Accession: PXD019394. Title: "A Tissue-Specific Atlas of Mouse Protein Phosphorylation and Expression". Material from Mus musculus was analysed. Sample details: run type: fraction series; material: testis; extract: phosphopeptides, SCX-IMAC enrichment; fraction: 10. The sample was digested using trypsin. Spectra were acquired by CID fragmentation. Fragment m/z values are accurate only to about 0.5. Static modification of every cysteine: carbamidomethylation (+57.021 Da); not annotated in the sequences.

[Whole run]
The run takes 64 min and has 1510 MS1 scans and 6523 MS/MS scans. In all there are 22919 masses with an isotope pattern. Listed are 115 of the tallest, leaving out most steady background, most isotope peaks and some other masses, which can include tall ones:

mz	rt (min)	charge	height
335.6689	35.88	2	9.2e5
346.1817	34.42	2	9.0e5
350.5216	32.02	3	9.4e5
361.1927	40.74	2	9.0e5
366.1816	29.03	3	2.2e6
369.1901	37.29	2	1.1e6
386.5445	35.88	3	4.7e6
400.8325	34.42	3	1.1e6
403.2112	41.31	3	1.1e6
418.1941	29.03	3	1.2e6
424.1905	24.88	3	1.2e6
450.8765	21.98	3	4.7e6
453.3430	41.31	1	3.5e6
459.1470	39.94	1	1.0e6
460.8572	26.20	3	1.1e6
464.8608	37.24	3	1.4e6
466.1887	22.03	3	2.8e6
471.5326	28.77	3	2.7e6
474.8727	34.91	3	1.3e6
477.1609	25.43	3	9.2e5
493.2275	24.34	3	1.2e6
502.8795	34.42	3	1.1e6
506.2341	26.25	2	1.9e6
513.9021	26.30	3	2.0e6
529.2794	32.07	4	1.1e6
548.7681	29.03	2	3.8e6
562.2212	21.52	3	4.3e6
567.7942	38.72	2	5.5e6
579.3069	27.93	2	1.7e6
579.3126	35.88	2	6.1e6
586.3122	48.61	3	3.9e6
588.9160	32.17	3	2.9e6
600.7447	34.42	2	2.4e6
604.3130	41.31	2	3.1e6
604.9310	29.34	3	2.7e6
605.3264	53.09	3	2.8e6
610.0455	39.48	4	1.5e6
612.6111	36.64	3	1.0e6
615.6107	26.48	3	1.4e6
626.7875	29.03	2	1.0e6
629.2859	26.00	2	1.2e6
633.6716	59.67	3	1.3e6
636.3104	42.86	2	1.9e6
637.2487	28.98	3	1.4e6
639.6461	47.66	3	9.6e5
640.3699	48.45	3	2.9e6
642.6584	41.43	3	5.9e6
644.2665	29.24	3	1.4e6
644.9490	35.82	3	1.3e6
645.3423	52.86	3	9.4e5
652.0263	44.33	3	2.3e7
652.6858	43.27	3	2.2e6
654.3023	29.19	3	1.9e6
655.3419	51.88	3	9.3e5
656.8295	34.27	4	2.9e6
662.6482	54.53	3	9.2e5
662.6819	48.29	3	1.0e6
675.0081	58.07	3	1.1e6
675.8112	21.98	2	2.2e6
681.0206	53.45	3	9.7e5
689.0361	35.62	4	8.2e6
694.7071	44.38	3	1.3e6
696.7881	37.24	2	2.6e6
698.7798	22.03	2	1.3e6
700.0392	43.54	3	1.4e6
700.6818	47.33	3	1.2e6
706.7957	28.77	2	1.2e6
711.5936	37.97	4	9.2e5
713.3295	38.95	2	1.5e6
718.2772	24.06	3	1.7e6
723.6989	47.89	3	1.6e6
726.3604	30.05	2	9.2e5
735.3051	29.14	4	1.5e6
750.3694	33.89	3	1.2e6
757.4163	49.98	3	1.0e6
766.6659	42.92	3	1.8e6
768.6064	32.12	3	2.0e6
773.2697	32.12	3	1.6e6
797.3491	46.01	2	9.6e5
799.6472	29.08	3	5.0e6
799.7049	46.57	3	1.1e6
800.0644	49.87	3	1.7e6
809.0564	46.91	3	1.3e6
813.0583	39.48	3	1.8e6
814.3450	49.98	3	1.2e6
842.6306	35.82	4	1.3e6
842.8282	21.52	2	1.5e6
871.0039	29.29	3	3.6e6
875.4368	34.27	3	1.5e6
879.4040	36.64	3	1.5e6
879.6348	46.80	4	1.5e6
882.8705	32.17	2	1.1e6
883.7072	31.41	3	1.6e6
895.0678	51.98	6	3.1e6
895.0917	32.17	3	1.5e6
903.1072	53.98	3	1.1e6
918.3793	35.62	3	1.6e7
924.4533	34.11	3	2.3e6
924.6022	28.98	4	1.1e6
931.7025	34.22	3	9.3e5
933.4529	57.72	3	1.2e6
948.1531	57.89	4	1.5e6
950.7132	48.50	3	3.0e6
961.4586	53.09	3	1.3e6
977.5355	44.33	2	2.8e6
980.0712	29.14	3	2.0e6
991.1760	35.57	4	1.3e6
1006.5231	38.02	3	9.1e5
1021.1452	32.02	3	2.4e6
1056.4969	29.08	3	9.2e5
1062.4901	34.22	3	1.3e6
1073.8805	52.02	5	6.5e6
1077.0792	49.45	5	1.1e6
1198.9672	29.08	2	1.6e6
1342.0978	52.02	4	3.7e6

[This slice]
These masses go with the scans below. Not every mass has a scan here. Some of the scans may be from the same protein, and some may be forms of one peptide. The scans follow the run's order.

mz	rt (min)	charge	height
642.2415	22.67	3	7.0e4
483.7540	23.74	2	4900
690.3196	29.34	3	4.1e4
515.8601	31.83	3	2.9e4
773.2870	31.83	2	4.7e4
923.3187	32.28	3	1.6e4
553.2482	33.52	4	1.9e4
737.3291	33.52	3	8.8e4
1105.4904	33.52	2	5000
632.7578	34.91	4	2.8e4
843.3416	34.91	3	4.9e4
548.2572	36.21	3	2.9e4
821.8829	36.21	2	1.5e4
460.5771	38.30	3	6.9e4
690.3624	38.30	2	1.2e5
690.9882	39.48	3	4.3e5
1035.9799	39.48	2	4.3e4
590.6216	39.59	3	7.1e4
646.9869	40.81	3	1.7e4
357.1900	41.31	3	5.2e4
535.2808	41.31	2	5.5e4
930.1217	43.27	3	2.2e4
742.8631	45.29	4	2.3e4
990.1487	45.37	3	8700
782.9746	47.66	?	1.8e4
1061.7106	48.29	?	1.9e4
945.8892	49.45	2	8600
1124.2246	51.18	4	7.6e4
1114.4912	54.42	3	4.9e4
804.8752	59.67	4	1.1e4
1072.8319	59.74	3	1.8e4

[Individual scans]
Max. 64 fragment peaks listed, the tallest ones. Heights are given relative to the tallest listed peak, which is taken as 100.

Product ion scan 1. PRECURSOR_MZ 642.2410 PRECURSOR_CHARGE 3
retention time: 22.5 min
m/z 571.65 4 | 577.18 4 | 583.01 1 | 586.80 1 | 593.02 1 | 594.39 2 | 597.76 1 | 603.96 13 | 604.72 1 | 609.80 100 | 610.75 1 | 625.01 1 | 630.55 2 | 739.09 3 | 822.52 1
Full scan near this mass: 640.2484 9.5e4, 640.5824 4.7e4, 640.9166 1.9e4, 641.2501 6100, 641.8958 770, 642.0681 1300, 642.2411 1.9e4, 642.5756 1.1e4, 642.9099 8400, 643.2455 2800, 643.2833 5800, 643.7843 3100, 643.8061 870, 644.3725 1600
Peak identities: 739.09 y(13)^2 | 577.18 b(5)-98 | 609.80 p-98^3
Proposed sequence: S(ph)NS(ph)PENKYSDSTGHNK (40%); alternatively SNS(ph)PENKYSDS(ph)TGHNK (15%); alternatively SNS(ph)PENKYS(ph)DSTGHNK (10%); alternatively S(ph)NSPENKYSDS(ph)TGHNK (5%)
These differ only in where the modification sits.

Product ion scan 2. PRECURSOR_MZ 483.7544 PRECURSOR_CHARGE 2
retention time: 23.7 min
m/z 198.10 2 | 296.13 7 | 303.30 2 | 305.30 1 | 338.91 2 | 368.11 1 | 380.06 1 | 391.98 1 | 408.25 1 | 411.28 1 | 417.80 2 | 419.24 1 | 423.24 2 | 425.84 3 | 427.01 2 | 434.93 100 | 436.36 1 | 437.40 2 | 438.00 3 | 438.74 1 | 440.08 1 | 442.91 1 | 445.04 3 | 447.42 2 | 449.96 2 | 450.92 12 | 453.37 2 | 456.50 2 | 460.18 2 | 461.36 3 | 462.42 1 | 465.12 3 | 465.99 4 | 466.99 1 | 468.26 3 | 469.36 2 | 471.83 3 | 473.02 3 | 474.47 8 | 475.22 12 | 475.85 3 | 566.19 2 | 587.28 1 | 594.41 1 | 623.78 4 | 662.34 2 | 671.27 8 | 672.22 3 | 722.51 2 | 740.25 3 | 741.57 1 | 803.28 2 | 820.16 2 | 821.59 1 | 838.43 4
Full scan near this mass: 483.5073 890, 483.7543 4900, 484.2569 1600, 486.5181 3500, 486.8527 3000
Peak identities: 461.36 y(4) | 838.43 y(7) | 296.13 b(2) | 740.25 y(7)-98 | 198.10 b(2)-98 | 408.25 b(4)-98 | 594.41 b(6)-98 | 434.93 p-98^2 | 462.42 y(4) M+1
Proposed sequence: KS(ph)PLSVQK (85%); alternatively KS(ph)LPKADK (10%)
Another sequence also explains some of the peaks.

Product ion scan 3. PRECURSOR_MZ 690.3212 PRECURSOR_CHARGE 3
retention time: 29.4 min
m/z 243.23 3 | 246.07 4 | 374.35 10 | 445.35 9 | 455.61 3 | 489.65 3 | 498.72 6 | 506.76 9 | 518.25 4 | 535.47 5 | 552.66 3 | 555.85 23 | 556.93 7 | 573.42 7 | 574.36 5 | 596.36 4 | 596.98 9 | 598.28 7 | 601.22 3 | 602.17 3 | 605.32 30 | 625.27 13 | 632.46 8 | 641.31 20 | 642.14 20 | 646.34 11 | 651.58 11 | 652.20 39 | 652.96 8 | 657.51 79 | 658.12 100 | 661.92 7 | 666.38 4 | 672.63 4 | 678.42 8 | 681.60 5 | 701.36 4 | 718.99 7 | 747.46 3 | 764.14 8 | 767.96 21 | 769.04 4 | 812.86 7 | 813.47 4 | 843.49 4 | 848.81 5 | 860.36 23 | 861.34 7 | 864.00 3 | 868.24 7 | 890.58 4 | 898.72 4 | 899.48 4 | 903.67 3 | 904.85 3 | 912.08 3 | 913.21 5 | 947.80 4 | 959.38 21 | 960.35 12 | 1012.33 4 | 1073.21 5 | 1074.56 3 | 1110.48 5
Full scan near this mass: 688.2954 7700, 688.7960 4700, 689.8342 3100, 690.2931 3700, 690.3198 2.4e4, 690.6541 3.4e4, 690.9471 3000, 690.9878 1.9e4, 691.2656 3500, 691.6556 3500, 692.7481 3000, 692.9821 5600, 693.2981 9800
Peak identities: 374.35 y(3) | 445.35 y(4) | 573.42 y(5) | 701.36 y(6) | 1110.48 y(9) | 555.85 y(9)^2 | 605.32 y(10)^2 | 661.92 y(11)^2 | 767.96 y(13)^2 | 535.47 b(4) | 632.46 b(5) | 747.46 b(6) | 860.36 b(7) | 959.38 b(8) | 506.76 y(9)-98^2 | 718.99 y(13)-98^2 | 843.49 b(7)-17 | 764.14 b(13)-98^2 | 658.12 p-98^3 | 861.34 b(7) M+1 | 960.35 b(8) M+1
Proposed sequence: YKENPDIVNQS(ph)QQAQAR (99%)

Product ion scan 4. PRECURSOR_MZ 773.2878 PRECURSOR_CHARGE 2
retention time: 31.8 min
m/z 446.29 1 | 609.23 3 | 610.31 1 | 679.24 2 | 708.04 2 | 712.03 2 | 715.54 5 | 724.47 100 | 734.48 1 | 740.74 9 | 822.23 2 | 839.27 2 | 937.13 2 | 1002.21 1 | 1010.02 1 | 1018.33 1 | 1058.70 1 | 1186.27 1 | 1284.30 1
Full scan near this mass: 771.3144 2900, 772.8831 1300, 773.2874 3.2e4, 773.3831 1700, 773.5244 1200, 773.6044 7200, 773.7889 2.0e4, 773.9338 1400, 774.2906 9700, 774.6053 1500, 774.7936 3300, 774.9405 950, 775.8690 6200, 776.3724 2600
Peak identities: 446.29 b(4)-98 | 1186.27 b(10)-98 | 724.47 p-98^2
Proposed sequence: RGYS(ph)YDDSMESR (85%)

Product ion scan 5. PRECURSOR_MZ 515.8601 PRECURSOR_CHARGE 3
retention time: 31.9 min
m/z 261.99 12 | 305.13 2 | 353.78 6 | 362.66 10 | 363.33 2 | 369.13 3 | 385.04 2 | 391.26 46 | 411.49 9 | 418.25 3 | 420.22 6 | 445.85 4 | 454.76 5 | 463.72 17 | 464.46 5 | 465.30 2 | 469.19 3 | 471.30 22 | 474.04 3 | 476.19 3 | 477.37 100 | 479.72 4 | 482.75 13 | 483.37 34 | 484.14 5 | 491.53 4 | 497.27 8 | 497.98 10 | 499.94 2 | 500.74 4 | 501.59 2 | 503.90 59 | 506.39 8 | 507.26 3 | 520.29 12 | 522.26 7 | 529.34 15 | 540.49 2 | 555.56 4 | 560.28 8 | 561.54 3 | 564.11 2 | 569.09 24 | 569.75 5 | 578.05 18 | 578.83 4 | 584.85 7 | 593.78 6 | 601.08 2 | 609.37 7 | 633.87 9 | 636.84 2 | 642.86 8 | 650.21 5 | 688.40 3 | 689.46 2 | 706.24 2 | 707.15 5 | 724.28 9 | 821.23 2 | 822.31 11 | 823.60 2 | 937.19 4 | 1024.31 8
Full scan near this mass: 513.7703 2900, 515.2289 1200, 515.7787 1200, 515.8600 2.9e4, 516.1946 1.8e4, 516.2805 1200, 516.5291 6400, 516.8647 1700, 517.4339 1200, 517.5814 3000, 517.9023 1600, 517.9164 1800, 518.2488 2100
Peak identities: 391.26 y(3) | 522.26 y(4) | 724.28 y(6) | 822.31 b(6) | 469.19 b(7)^2 | 1024.31 b(8) | 578.05 b(9)^2 | 642.86 b(10)^2 | 706.24 y(6)-18 | 463.72 b(8)-98^2 | 503.90 b(8)-18^2 | 529.34 b(9)-98^2 | 593.78 b(10)-98^2 | 633.87 b(10)-18^2 | 261.99 y(2) or y(4)^2 | 362.66 y(6)^2 or b(6)-98^2 | 483.37 p-98^3
Proposed sequence: RGYS(ph)YDDSMESR (90%); alternatively RGY(ph)SYDDSMESR (5%)
These differ only in where the modification sits.

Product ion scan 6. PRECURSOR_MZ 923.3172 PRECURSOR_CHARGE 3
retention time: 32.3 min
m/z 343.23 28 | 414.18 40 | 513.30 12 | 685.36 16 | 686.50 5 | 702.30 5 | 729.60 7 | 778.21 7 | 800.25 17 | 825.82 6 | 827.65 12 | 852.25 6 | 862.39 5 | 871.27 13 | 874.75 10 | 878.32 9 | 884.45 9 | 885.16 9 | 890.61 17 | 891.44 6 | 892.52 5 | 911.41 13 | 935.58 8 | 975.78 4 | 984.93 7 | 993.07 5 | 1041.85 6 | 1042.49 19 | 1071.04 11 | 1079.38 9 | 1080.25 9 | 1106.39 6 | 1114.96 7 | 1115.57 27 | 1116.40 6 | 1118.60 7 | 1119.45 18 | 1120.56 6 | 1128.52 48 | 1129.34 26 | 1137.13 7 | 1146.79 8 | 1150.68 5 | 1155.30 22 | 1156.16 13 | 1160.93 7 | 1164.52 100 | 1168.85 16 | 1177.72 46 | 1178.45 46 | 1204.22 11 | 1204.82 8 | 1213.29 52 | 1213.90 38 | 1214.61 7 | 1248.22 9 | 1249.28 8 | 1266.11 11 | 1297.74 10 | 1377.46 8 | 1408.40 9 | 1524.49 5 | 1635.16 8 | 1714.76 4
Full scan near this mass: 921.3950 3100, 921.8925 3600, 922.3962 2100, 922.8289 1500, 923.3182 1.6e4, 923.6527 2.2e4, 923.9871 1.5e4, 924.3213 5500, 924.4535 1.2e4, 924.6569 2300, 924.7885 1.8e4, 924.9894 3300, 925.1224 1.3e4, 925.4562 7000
Peak identities: 343.23 y(3) | 414.18 y(4) | 513.30 y(5) | 685.36 y(7) | 800.25 y(8) | 1115.57 y(11) | 1137.13 b(8) | 1266.11 b(9) | 1524.49 b(11) | 827.65 b(12)^2 | 984.93 b(15)^2 | 1042.49 b(16)^2 | 1071.04 b(17)^2 | 1128.52 b(18)^2 | 1177.72 b(19)^2 | 1297.74 b(22)^2 | 1160.93 y(20)-18^2 | 1377.46 b(10)-18 | 778.21 b(12)-98^2 | 871.27 b(14)-98^2 | 975.78 b(15)-18^2 | 1079.38 b(18)-98^2 | 1168.85 b(19)-18^2 | 1164.52 b(20)-98^2 | 1204.22 b(20)-18^2 | 911.41 y(9)-18 or b(14)-18^2 | 1119.45 b(18)-18^2 or b(8)-18 | 1213.29 b(20)^2 or b(21)-98^2 | 1248.22 b(9)-18 or b(22)-98^2 | 890.61 p-98^3 | 686.50 y(7) M+1 | 1116.40 y(11) M+1
Proposed sequence: EHYS(ph)DS(ph)EEEEEEGEEDGDVAPAR (65%); alternatively EHY(ph)S(ph)DSEEEEEEGEEDGDVAPAR (15%); alternatively EHY(ph)SDS(ph)EEEEEEGEEDGDVAPAR (15%)
These differ only in where the modification sits.

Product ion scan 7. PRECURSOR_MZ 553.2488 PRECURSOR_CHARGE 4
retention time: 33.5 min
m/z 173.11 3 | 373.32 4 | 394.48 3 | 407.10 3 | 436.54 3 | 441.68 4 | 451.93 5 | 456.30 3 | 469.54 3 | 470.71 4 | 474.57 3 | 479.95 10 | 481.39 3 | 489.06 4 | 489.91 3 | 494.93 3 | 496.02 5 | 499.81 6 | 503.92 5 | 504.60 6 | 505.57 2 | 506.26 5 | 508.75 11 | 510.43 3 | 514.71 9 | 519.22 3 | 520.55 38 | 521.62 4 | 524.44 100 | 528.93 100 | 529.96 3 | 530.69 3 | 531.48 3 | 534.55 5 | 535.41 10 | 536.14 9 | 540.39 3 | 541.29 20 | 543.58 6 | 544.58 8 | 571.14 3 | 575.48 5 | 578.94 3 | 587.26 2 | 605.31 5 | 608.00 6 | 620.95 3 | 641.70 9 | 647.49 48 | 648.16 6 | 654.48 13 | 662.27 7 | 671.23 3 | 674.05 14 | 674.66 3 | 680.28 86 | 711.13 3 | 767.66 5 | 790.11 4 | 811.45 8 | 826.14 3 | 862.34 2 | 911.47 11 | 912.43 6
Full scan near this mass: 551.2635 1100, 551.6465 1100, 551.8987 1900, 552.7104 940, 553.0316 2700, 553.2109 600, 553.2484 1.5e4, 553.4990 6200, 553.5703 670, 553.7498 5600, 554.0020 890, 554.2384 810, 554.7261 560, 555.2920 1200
Peak identities: 654.48 y(11)^2 | 811.45 y(14)^2 | 541.29 y(14)^3 | 911.47 y(16)^2 | 680.28 y(18)^3 | 173.11 b(2) | 536.14 b(10)^2 | 605.31 y(11)-98^2 | 479.95 y(13)-98^3 | 508.75 y(14)-98^3 | 647.49 y(18)-98^3 | 528.93 p-98^4
Proposed sequence: TASESISNLS(ph)EAGS(ph)VKKGER (95%)

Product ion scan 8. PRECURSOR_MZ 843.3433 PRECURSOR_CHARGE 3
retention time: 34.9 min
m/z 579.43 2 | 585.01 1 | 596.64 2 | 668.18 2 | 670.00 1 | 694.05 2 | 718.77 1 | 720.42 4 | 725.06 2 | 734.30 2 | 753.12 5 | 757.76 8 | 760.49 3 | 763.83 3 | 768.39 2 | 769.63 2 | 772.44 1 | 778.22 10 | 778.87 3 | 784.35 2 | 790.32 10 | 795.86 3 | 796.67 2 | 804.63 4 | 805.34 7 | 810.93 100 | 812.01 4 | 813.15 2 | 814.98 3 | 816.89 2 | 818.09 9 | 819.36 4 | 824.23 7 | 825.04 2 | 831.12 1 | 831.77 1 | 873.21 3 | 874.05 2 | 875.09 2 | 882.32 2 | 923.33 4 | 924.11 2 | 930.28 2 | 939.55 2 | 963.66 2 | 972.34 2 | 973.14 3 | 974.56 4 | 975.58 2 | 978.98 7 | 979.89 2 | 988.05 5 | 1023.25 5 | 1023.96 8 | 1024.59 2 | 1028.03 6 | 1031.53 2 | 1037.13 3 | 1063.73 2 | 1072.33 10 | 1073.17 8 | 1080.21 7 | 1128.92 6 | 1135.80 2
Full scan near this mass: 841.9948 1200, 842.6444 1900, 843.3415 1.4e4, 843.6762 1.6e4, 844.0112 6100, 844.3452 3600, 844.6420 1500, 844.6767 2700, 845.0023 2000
Peak identities: 818.09 y(12)^2 | 972.34 y(14)^2 | 1037.13 y(15)^2 | 1072.33 y(16)^2 | 1128.92 y(17)^2 | 805.34 y(6)-18 | 923.33 y(14)-98^2 | 988.05 y(15)-98^2 | 790.32 y(18)-18^3 or y(18)-17^3 | 810.93 p-98^3
Proposed sequence: AAELAET(ph)QS(ph)EEEKEEDFREK (99%)

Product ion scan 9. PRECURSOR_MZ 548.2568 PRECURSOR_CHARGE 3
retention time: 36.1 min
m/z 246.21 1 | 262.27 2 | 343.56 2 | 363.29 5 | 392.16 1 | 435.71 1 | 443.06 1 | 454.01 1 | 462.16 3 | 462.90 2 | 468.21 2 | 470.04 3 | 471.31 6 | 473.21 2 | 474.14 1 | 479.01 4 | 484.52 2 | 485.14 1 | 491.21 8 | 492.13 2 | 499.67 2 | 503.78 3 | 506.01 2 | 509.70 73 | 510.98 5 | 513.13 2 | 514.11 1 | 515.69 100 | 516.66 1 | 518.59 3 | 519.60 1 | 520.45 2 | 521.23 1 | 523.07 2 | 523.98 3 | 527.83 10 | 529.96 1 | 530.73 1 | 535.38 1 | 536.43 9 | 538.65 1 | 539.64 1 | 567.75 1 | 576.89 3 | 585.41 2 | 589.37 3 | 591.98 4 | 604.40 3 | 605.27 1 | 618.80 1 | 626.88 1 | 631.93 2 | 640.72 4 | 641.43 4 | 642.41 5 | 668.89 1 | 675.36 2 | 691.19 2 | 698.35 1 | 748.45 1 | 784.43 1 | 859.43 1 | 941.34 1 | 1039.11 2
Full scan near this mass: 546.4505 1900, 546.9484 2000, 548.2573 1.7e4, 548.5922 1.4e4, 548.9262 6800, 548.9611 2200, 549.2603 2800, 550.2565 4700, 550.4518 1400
Peak identities: 491.21 y(4) | 604.40 y(5) | 675.36 y(6) | 479.01 y(9)^2 | 576.89 b(10)^2 | 640.72 b(11)^2 | 589.37 b(5)-98 | 471.31 b(9)-98^2 | 527.83 b(10)-98^2 | 591.98 b(11)-98^2 | 642.41 b(12)-98^2 | 515.69 p-98^3 | 492.13 y(4) M+1 | 605.27 y(5) M+1
Proposed sequence: RFSES(ph)PPSALQTSR (98%)

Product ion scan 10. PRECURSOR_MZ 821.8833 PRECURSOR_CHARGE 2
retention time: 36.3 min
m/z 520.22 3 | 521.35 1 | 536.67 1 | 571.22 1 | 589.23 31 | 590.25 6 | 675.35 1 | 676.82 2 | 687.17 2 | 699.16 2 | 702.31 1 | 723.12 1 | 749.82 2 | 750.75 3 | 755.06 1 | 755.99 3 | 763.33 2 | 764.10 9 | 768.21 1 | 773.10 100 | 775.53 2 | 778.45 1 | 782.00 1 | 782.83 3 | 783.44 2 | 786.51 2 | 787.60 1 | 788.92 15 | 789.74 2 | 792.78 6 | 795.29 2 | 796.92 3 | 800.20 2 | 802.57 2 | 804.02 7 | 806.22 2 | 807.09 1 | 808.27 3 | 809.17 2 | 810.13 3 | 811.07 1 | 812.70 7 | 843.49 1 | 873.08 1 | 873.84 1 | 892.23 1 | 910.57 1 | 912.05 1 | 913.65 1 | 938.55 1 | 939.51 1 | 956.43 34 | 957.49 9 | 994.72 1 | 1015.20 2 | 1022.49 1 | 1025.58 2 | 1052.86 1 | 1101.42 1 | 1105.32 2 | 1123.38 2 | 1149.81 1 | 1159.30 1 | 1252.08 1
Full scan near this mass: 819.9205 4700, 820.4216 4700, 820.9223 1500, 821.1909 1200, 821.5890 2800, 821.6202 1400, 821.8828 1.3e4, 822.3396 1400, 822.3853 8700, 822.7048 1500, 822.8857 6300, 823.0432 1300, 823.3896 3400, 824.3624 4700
Peak identities: 956.43 y(9) | 1123.38 y(10) | 520.22 b(4) | 589.23 b(5)-98 | 773.10 p-98^2 | 521.35 b(4) M+1 | 590.25 b(5)-98 M+1 | 957.49 y(9) M+1
Proposed sequence: RFSES(ph)PPSALQTSR (85%)

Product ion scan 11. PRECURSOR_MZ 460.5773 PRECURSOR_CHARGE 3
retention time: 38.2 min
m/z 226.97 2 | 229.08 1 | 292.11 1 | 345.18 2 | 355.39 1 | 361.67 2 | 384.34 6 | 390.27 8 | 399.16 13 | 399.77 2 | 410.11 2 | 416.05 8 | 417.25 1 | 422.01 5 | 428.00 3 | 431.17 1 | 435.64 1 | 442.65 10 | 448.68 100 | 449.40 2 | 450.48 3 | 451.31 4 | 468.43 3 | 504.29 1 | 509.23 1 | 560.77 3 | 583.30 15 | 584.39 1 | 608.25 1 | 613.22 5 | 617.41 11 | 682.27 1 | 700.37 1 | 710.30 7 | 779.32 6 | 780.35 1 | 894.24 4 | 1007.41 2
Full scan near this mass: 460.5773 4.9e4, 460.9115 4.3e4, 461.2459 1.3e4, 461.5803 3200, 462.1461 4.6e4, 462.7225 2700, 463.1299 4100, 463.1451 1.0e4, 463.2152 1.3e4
Peak identities: 345.18 y(3) | 613.22 y(5) | 399.16 y(7)^2 | 468.43 b(4) | 583.30 b(5) | 384.34 b(7)^2 | 779.32 y(7)-18 | 390.27 y(7)-18^2 | 894.24 y(8)-18 | 560.77 y(10)-18^2 | 450.48 b(4)-18 | 451.31 b(4)-17 | 617.41 b(11)^2 or y(11)-18^2 | 584.39 b(5) M+1 | 780.35 y(7)-18 M+1
Proposed sequence: KLLLDPSST(ph)PTK (75%); alternatively KLLLDPSS(ph)TPTK (20%)
These differ only in where the modification sits.

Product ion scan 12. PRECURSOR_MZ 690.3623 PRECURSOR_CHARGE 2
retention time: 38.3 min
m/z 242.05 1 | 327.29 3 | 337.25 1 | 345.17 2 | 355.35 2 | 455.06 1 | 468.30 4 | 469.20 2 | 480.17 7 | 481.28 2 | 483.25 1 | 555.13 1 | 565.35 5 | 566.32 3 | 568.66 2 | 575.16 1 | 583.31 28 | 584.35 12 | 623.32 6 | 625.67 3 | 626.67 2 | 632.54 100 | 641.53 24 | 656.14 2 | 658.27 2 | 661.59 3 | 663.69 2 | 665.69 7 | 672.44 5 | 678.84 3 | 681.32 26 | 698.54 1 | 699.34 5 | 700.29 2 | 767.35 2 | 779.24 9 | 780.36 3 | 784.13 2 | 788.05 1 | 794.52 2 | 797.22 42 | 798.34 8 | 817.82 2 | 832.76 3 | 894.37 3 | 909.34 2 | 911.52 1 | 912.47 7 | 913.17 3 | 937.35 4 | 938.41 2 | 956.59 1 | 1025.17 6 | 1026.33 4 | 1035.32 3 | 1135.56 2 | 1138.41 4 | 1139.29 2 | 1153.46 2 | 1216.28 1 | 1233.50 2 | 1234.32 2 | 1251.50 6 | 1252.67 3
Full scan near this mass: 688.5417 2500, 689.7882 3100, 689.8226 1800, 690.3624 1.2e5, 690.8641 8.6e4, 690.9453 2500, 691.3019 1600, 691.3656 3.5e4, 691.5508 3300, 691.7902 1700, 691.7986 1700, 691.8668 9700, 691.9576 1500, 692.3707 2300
Peak identities: 345.17 y(3) | 797.22 y(7) | 1138.41 y(10) | 1251.50 y(11) | 468.30 b(4) | 583.31 b(5) | 767.35 b(7) | 1035.32 b(9) | 699.34 y(7)-98 | 779.24 y(7)-18 | 894.37 y(8)-18 | 1153.46 y(11)-98 | 565.35 b(5)-18 | 937.35 b(9)-98 | 1135.56 b(11)-98 | 641.53 p-98^2 | 681.32 p-18^2 | 584.35 b(5) M+1 | 700.29 y(7)-98 M+1 | 780.36 y(7)-18 M+1 | 798.34 y(7) M+1 | 938.41 b(9)-98 M+1 | 1139.29 y(10) M+1 | 1252.67 y(11) M+1
Proposed sequence: KLLLDPSST(ph)PTK (60%); alternatively KLLLDPSS(ph)TPTK (30%); alternatively KLLLDPS(ph)STPTK (10%)
These differ only in where the modification sits.

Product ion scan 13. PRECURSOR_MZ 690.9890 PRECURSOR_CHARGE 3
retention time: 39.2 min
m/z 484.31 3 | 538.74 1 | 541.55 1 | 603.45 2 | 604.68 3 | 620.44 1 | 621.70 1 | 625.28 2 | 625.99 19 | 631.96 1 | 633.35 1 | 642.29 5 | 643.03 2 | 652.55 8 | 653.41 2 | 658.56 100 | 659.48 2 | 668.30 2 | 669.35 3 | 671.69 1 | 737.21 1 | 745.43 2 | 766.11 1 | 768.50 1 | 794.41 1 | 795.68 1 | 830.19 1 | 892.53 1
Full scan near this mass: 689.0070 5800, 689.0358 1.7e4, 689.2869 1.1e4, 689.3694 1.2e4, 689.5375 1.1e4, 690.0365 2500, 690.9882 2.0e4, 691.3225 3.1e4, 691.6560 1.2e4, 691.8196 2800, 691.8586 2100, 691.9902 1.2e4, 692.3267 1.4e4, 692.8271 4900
Peak identities: 669.35 y(6) | 625.28 y(11)^2 | 484.31 b(4) | 604.68 y(12)-98^2 | 658.56 p-98^3
Proposed sequence: RLVDS(ph)DGS(ph)LAEVPKEAPK (90%)

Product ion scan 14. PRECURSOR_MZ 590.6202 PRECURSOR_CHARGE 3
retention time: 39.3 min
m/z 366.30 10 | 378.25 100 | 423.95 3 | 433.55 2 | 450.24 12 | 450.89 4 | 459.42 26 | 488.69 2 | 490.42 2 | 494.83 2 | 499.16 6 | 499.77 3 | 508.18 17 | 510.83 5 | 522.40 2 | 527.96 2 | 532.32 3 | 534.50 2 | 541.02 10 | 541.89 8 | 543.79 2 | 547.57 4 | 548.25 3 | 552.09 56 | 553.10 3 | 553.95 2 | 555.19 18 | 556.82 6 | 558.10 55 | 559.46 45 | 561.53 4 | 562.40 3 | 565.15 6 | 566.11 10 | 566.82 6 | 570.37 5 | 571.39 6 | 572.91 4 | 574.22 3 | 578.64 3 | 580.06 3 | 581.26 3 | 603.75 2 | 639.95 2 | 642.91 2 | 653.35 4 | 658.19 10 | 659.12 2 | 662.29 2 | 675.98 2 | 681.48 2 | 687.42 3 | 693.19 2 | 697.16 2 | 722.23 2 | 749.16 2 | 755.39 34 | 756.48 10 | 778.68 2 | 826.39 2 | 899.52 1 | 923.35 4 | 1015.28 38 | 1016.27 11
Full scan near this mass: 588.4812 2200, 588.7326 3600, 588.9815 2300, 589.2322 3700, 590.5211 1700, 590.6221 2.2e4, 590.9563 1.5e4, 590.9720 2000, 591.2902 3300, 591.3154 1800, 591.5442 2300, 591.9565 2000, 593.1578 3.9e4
Peak identities: 658.19 y(5) | 755.39 y(6) | 378.25 y(6)^2 | 923.35 y(8) | 510.83 y(9)^2 | 559.46 y(10)^2 | 642.91 y(11)^2 | 1015.28 b(9) | 508.18 b(9)^2 | 555.19 b(5)-98 | 459.42 b(9)-98^2 | 558.10 p-98^3 | 659.12 y(5) M+1 | 756.48 y(6) M+1 | 1016.27 b(9) M+1
Proposed sequence: RNQSS(ph)PPPAPPLCLR (75%); alternatively RNQS(ph)SPPPAPPLCLR (20%)
These differ only in where the modification sits.

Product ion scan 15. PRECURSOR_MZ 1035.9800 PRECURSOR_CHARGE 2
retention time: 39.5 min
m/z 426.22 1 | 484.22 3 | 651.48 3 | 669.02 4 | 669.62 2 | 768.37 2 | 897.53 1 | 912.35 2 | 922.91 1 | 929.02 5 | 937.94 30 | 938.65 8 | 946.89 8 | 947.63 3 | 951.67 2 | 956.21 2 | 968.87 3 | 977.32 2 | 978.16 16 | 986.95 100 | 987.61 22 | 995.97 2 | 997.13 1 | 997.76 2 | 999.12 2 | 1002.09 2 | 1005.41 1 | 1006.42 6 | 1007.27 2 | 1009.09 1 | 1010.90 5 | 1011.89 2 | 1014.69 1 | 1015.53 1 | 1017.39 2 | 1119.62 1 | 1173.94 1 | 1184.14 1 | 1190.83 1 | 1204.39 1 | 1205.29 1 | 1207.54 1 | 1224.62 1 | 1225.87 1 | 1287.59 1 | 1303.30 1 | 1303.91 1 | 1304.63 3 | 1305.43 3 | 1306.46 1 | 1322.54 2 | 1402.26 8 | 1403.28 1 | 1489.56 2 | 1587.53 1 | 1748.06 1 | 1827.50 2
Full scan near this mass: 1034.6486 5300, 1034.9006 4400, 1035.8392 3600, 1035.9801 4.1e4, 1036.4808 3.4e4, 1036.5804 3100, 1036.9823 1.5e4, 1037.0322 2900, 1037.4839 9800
Peak identities: 1305.43 y(12) | 484.22 b(4) | 1402.26 b(12) | 1827.50 b(16) | 1207.54 y(12)-98 | 1322.54 y(13)-98 | 1489.56 y(14)-98 | 1005.41 b(9)-98 | 1304.63 b(12)-98 | 986.95 p-98^2 | 1306.46 y(12) M+1 | 1403.28 b(12) M+1
Proposed sequence: RLVDS(ph)DGS(ph)LAEVPKEAPK (90%)

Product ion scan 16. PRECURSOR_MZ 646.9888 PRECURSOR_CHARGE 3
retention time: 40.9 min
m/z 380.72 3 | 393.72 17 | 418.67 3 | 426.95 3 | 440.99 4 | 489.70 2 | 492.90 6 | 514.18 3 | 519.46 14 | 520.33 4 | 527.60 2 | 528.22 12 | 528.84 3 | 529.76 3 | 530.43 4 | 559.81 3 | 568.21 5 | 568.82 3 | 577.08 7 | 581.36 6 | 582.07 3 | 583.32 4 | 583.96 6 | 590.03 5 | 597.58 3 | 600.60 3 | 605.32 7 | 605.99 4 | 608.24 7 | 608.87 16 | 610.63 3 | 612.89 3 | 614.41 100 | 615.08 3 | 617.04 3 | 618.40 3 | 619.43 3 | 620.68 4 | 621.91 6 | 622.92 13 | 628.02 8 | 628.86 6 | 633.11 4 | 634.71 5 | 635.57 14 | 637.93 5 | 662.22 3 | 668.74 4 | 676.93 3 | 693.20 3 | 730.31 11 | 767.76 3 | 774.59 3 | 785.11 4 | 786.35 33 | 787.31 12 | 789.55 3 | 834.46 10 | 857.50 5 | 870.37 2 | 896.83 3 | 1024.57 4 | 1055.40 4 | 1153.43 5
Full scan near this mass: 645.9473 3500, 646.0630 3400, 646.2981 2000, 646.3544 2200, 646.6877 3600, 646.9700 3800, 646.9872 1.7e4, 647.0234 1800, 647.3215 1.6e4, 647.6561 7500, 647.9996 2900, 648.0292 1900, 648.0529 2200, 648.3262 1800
Peak identities: 786.35 y(8) | 393.72 y(8)^2 | 857.50 y(9) | 605.32 y(12)^2 | 730.31 b(6) | 1153.43 b(10) | 896.83 b(17)^2 | 612.89 y(13)-98^2 | 492.90 b(9)-98^2 | 1055.40 b(10)-98 | 676.93 b(13)-98^2 | 528.22 b(10)-98^2 or y(11)-98^2 | 614.41 p-98^3
Proposed sequence: MRNQSLGQS(ph)APSLTAGLK (98%)

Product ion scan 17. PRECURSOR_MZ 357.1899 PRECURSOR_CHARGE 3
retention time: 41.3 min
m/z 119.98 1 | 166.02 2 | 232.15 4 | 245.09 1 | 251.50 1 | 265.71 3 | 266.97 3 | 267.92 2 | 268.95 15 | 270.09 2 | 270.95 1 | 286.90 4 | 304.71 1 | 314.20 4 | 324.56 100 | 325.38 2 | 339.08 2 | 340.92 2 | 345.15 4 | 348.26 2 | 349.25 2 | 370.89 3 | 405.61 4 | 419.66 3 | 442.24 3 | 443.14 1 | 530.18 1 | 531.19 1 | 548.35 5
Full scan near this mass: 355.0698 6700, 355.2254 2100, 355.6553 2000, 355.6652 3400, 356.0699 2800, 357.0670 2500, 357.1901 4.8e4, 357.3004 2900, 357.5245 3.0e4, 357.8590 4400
Peak identities: 232.15 y(2) | 345.15 y(3) | 442.24 y(4) | 531.19 b(4) | 419.66 b(7)^2 | 530.18 b(5)-98 | 265.71 b(5)-98^2 | 314.20 b(6)-98^2 | 370.89 b(7)-98^2 | 324.56 p-98^3 | 443.14 y(4) M+1
Proposed sequence: LHLS(ph)PPLGR (99%)

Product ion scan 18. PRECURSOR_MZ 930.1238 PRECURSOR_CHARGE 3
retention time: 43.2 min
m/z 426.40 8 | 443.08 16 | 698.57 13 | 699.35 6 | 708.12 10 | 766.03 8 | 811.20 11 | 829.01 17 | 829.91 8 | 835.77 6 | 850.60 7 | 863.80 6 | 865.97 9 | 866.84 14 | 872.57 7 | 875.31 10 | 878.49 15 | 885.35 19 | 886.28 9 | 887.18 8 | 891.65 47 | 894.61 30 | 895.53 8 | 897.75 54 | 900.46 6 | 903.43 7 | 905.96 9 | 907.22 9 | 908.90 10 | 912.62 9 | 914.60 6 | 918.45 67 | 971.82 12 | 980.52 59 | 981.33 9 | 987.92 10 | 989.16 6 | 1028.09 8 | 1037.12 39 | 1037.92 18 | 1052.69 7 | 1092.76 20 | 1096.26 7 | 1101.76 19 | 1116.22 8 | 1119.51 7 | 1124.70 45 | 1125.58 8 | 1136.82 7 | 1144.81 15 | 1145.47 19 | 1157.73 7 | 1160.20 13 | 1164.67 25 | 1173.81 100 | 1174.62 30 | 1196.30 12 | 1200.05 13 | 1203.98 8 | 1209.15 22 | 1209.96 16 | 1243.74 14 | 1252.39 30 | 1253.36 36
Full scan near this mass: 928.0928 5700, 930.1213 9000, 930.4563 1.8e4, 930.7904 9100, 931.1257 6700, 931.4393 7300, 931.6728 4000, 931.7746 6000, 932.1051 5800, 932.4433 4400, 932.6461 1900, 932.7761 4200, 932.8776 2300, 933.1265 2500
Peak identities: 766.03 y(14)^2 | 865.97 y(16)^2 | 894.61 y(17)^2 | 980.52 y(19)^2 | 1037.12 y(20)^2 | 1101.76 y(21)^2 | 1144.81 y(22)^2 | 1173.81 y(23)^2 | 1209.15 y(24)^2 | 1252.39 y(25)^2 | 443.08 b(5) | 1145.47 b(13) | 987.92 y(20)-98^2 | 1028.09 y(20)-18^2 | 1052.69 y(21)-98^2 | 1096.26 y(22)-98^2 | 1160.20 y(24)-98^2 | 811.20 b(9)-18 | 863.80 b(19)-18^2 | 885.35 y(7)-17 or y(17)-18^2 | 897.75 p-98^3
Proposed sequence: VGQSAGSELGDGSLSEVGNAALKHT(ph)PVK (80%); alternatively VGQSAGSELGDGSLS(ph)EVGNAALKHTPVK (15%)
These differ only in where the modification sits.

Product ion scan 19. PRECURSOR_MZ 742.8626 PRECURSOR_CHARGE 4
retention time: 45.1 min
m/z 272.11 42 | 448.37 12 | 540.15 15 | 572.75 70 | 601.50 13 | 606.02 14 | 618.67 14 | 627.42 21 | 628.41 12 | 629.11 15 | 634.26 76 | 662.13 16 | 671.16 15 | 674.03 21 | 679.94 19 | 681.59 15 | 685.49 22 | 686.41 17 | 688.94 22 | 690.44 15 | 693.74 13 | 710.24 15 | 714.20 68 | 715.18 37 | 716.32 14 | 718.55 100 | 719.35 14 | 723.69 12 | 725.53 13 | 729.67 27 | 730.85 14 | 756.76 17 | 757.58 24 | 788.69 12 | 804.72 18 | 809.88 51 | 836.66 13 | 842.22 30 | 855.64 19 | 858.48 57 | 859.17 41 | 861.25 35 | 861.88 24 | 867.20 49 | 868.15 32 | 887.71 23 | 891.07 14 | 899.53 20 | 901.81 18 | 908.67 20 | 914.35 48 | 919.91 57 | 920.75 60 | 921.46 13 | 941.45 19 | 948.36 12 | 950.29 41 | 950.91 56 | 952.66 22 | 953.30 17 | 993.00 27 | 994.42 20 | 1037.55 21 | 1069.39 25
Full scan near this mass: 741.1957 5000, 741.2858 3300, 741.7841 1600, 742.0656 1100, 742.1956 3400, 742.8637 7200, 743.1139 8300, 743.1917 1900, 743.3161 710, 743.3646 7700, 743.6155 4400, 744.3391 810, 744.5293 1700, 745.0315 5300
Peak identities: 272.11 y(2) | 688.94 y(12)^2 | 809.88 y(15)^2 | 858.48 y(16)^2 | 572.75 y(16)^3 | 950.91 y(18)^2 | 634.26 y(18)^3 | 994.42 y(19)^2 | 1037.55 y(20)^2 | 804.72 y(23)^3 | 842.22 y(24)^3 | 952.66 y(27)^3 | 448.37 b(8)^2 | 1069.39 b(10) | 627.42 b(12)^2 or b(6)-18 | 901.81 y(17)^2 or y(18)-98^2 | 718.55 p-98^4
Proposed sequence: LPSFISLHSSPSPGGQTETGPQAPRS(ph)PR (55%); alternatively LPSFISLHSSPSPGGQT(ph)ETGPQAPRSPR (25%); alternatively LPSFISLHSSPSPGGQTET(ph)GPQAPRSPR (10%)
These differ only in where the modification sits.

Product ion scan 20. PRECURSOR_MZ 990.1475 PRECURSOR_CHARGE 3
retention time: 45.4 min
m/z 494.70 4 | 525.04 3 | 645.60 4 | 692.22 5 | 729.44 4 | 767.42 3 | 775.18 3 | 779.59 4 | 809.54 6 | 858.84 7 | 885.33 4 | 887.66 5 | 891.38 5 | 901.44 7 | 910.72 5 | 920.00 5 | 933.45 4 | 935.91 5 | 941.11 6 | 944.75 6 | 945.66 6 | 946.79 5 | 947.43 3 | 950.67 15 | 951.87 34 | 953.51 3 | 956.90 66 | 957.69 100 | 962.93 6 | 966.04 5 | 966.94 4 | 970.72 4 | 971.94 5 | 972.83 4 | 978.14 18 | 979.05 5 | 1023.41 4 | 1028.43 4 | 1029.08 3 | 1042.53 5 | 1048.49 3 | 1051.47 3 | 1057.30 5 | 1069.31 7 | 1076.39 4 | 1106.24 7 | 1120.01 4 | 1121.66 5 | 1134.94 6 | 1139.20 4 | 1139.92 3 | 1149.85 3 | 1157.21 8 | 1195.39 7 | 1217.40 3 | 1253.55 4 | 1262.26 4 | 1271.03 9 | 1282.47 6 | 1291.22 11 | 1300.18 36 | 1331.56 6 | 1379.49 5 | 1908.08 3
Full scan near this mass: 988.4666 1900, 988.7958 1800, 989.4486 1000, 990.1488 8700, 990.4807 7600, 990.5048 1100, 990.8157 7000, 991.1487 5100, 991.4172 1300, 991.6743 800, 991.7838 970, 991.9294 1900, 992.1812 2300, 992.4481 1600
Peak identities: 891.38 y(7) | 494.70 y(8)^2 | 950.67 y(18)^2 | 1106.24 y(21)^2 | 1139.20 b(23)^2 | 947.43 y(9)-98 | 1048.49 y(10)-98 | 525.04 y(10)-98^2 | 901.44 y(18)-98^2 | 1057.30 y(21)-98^2 | 1157.21 y(23)-98^2 | 1051.47 b(10)-18 | 1300.18 b(26)-98^2 | 957.69 p-98^3
Proposed sequence: LPSFISLHSSPSPGGQTETGPQAPRS(ph)PR (95%)

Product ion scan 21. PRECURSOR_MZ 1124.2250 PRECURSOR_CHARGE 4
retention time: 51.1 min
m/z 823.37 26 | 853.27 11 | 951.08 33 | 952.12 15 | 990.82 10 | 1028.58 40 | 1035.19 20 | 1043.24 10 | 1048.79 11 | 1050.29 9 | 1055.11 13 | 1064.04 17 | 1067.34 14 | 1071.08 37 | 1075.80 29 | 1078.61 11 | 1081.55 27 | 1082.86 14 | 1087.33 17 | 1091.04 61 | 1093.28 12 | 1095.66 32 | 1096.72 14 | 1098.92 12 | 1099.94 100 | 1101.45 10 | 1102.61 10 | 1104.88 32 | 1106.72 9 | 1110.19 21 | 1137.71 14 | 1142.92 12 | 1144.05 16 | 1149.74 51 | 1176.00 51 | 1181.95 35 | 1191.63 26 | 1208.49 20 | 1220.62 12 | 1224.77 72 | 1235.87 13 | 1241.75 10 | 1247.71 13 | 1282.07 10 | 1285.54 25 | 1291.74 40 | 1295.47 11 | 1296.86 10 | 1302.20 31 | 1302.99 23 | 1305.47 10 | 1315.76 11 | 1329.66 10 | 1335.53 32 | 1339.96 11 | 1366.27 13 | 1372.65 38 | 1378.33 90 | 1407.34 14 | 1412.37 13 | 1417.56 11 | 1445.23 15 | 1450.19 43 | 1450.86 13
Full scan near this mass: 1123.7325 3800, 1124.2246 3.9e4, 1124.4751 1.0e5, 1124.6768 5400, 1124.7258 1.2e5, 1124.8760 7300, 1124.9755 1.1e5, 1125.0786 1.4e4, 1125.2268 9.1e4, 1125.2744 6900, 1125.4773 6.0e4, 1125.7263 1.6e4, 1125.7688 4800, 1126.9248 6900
Peak identities: no assignments
Proposed sequence: none found

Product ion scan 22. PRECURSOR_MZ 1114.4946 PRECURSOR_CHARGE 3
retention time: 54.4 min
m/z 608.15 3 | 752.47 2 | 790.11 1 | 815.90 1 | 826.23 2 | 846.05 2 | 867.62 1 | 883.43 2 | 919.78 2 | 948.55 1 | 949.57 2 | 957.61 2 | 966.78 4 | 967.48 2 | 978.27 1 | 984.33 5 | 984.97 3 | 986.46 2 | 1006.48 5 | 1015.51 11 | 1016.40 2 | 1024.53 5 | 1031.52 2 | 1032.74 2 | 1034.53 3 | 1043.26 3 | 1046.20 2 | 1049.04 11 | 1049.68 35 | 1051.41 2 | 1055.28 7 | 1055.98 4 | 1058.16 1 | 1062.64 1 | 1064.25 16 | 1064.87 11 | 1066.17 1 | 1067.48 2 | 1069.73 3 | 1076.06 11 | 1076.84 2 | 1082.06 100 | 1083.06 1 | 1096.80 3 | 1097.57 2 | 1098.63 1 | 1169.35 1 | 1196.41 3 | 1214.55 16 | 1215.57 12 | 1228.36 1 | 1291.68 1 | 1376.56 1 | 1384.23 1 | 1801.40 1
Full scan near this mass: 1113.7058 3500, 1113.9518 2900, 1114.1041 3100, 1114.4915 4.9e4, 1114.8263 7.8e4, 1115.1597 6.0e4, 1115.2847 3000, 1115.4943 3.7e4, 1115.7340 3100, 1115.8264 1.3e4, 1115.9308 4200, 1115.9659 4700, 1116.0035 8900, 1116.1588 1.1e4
Peak identities: no assignments
Proposed sequence: unidentified

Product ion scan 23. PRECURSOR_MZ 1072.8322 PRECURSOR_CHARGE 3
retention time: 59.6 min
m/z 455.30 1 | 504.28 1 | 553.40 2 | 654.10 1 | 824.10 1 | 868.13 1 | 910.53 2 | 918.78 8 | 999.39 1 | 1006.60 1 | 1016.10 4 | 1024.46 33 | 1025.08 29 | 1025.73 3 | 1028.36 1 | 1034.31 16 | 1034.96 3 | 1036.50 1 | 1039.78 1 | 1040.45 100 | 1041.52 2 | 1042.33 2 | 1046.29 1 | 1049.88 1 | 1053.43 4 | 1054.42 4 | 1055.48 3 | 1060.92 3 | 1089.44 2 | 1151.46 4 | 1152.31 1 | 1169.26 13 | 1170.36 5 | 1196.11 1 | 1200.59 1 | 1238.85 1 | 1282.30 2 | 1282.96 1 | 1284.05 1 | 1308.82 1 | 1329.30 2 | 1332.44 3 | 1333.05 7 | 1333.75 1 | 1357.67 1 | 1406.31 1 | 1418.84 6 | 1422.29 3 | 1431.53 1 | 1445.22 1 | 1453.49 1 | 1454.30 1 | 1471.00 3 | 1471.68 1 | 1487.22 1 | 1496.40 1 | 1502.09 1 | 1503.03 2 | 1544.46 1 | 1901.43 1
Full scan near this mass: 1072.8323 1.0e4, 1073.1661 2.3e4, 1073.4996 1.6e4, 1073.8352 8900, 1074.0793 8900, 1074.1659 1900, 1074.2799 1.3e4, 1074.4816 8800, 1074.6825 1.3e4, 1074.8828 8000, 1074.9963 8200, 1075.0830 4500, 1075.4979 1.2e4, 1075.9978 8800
Peak identities: 918.78 y(16)^2 | 1024.46 y(18)^2 | 1333.05 y(24)^2 | 1418.84 y(26)^2 | 1169.26 b(11) | 1471.00 b(27)^2 | 1151.46 b(11)-18 | 1471.68 b(15)-98 | 1422.29 b(27)-98^2 | 1040.45 p-98^3 | 1152.31 b(11)-18 M+1 | 1170.36 b(11) M+1
Proposed sequence: RGS(ph)GDTSSLIDPDTSLSELRESLSEVEEK (95%)

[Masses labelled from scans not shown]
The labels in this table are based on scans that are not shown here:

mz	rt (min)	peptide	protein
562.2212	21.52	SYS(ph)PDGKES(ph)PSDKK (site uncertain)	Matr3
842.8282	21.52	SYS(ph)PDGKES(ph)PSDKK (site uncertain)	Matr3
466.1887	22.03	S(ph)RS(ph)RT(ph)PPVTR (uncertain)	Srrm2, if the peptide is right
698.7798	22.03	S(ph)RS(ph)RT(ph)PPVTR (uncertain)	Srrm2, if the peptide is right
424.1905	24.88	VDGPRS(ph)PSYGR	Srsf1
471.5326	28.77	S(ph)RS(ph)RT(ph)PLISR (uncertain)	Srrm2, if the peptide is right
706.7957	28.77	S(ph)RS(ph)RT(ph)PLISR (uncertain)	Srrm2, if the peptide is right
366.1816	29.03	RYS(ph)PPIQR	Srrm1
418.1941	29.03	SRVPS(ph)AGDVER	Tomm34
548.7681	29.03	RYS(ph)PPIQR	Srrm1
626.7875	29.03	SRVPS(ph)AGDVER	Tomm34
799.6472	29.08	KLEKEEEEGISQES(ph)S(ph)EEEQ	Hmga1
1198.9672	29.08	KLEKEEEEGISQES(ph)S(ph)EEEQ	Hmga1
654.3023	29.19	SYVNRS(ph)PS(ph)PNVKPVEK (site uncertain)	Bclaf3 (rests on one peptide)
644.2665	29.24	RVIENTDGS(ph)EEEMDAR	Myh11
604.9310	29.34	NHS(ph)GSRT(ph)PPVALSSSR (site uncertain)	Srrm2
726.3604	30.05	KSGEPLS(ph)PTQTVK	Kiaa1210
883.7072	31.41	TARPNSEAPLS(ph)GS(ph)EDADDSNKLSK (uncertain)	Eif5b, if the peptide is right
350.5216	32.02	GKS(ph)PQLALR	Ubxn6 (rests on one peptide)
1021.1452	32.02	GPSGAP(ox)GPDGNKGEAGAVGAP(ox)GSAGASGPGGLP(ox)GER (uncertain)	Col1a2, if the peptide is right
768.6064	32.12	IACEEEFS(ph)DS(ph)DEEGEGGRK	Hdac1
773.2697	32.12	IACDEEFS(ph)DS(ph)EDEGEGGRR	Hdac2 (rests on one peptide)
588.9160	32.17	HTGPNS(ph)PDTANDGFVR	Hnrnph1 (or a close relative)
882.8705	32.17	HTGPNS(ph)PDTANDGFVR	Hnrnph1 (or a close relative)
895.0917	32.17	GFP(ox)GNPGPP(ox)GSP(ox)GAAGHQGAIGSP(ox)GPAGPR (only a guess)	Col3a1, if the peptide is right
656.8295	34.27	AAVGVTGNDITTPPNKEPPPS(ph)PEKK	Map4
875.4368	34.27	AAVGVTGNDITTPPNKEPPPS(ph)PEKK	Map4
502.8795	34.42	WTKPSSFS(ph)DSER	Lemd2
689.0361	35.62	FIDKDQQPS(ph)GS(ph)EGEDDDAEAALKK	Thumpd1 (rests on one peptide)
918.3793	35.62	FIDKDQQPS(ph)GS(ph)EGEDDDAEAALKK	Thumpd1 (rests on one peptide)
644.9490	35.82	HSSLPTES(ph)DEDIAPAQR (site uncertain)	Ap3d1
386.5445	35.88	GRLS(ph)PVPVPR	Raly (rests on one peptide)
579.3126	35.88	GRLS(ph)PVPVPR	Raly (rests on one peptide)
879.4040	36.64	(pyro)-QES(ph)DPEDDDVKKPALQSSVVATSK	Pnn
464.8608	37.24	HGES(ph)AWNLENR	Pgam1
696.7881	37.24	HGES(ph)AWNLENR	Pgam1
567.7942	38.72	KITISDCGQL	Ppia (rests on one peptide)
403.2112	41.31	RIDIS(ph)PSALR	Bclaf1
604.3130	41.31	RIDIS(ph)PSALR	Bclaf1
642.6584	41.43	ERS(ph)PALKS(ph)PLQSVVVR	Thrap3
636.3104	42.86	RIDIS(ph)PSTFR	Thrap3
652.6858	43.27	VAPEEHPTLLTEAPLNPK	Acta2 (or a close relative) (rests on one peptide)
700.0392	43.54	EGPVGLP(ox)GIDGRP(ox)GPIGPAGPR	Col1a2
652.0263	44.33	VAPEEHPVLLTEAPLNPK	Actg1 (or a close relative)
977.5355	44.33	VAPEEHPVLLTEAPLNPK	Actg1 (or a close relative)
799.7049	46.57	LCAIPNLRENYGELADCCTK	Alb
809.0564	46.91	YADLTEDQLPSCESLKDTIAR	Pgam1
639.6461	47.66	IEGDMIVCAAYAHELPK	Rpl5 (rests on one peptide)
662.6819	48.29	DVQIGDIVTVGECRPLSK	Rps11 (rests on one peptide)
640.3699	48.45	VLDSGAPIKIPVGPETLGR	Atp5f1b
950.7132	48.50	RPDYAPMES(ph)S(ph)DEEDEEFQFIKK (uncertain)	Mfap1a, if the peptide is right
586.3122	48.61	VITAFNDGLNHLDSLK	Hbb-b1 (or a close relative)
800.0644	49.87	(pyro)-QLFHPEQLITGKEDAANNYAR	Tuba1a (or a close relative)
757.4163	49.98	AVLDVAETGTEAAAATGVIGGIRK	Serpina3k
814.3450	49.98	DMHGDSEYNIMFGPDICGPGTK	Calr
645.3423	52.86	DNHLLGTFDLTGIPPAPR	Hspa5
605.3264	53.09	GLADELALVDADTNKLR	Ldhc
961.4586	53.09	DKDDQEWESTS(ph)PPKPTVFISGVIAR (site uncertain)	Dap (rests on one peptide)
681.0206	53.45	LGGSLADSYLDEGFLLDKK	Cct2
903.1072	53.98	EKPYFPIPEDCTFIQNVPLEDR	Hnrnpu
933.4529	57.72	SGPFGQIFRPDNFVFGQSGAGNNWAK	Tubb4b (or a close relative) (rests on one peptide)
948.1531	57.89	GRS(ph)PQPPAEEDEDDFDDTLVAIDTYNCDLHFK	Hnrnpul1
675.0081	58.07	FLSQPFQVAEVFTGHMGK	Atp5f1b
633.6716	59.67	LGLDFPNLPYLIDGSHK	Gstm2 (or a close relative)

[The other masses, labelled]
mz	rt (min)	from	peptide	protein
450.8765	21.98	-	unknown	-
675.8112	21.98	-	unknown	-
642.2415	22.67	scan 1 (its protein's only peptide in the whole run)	S(ph)NS(ph)PENKYSDSTGHNK (only a guess)	Wac, if the peptide is right (rests on one peptide)
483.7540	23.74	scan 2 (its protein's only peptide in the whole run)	KS(ph)PLSVQK	Nsd2 (rests on one peptide)
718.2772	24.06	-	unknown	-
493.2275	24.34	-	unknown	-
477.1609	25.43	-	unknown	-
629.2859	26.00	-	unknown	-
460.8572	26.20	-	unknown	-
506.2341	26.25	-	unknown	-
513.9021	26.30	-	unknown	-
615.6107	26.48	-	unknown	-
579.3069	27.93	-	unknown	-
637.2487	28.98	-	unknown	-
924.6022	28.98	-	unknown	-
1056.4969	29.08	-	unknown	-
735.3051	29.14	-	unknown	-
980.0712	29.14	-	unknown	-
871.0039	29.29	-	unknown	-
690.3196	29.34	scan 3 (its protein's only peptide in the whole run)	YKENPDIVNQS(ph)QQAQAR	Arih2 (rests on one peptide)
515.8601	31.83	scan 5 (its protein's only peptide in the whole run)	RGYS(ph)YDDSMESR (site uncertain)	Cwc22 (rests on one peptide)
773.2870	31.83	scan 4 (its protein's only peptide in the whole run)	RGYS(ph)YDDSMESR	Cwc22 (rests on one peptide)
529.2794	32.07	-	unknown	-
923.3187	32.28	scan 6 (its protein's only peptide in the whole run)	EHYS(ph)DS(ph)EEEEEEGEEDGDVAPAR (site uncertain)	Lemd3 (rests on one peptide)
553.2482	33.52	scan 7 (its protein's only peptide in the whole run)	TASESISNLS(ph)EAGS(ph)VKKGER	Clip1 (rests on one peptide)
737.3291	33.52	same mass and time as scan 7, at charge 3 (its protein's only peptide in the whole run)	TASESISNLS(ph)EAGS(ph)VKKGER	Clip1 (rests on one peptide)
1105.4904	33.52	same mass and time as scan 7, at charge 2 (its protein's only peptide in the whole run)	TASESISNLS(ph)EAGS(ph)VKKGER	Clip1 (rests on one peptide)
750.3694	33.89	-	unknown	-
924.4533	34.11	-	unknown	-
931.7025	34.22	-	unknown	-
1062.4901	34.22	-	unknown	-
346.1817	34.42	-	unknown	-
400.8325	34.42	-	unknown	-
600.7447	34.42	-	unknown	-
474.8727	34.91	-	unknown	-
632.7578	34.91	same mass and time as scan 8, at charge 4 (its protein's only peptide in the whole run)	AAELAET(ph)QS(ph)EEEKEEDFREK	Wdhd1 (rests on one peptide)
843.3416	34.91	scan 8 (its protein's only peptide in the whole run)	AAELAET(ph)QS(ph)EEEKEEDFREK	Wdhd1 (rests on one peptide)
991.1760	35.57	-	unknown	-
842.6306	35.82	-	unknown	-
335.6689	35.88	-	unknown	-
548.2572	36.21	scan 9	RFSES(ph)PPSALQTSR	Nkapl
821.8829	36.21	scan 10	RFSES(ph)PPSALQTSR	Nkapl
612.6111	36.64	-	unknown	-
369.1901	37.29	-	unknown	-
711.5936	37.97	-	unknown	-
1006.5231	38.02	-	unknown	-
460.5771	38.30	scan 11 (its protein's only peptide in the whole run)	KLLLDPSST(ph)PTK (site uncertain)	Lamtor1 (rests on one peptide)
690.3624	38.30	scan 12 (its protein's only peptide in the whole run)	KLLLDPSST(ph)PTK (site uncertain)	Lamtor1 (rests on one peptide)
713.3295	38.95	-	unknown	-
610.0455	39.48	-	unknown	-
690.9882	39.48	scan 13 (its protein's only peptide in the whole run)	RLVDS(ph)DGS(ph)LAEVPKEAPK	Steap3 (rests on one peptide)
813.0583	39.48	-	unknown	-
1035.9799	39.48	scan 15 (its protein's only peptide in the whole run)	RLVDS(ph)DGS(ph)LAEVPKEAPK	Steap3 (rests on one peptide)
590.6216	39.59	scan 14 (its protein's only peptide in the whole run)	RNQSS(ph)PPPAPPLCLR (site uncertain)	Wdr62 (rests on one peptide)
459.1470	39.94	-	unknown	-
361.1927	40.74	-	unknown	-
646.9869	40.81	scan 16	MRNQSLGQS(ph)APSLTAGLK	Mast2
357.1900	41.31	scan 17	LHLS(ph)PPLGR	Mast2
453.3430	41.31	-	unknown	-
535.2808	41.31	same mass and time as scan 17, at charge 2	LHLS(ph)PPLGR	Mast2
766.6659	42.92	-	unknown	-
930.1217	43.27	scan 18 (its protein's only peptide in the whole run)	VGQSAGSELGDGSLSEVGNAALKHT(ph)PVK (site uncertain)	Mybl1 (rests on one peptide)
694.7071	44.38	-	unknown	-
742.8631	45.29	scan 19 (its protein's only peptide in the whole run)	LPSFISLHSSPSPGGQTETGPQAPRS(ph)PR (site uncertain)	Zc3h3 (rests on one peptide)
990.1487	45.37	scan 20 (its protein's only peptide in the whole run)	LPSFISLHSSPSPGGQTETGPQAPRS(ph)PR	Zc3h3 (rests on one peptide)
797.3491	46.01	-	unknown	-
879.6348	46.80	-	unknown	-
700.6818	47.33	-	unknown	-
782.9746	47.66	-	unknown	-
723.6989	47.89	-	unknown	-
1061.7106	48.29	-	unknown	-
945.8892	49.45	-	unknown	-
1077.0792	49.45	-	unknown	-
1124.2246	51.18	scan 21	unknown	-
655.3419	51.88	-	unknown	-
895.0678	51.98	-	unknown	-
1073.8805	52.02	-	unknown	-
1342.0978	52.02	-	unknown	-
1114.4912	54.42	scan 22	unknown	-
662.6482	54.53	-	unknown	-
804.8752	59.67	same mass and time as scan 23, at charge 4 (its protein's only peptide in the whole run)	RGS(ph)GDTSSLIDPDTSLSELRESLSEVEEK	Lrrfip2 (rests on one peptide)
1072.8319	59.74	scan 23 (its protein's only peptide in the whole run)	RGS(ph)GDTSSLIDPDTSLSELRESLSEVEEK	Lrrfip2 (rests on one peptide)

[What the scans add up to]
- Scans 16 and 17: 2 peptides of Microtubule-associated serine/threonine-protein kinase 2 (Mast2, Q60592). These scans cover residues 80-97 and 1316-1324 of its 1734 residues.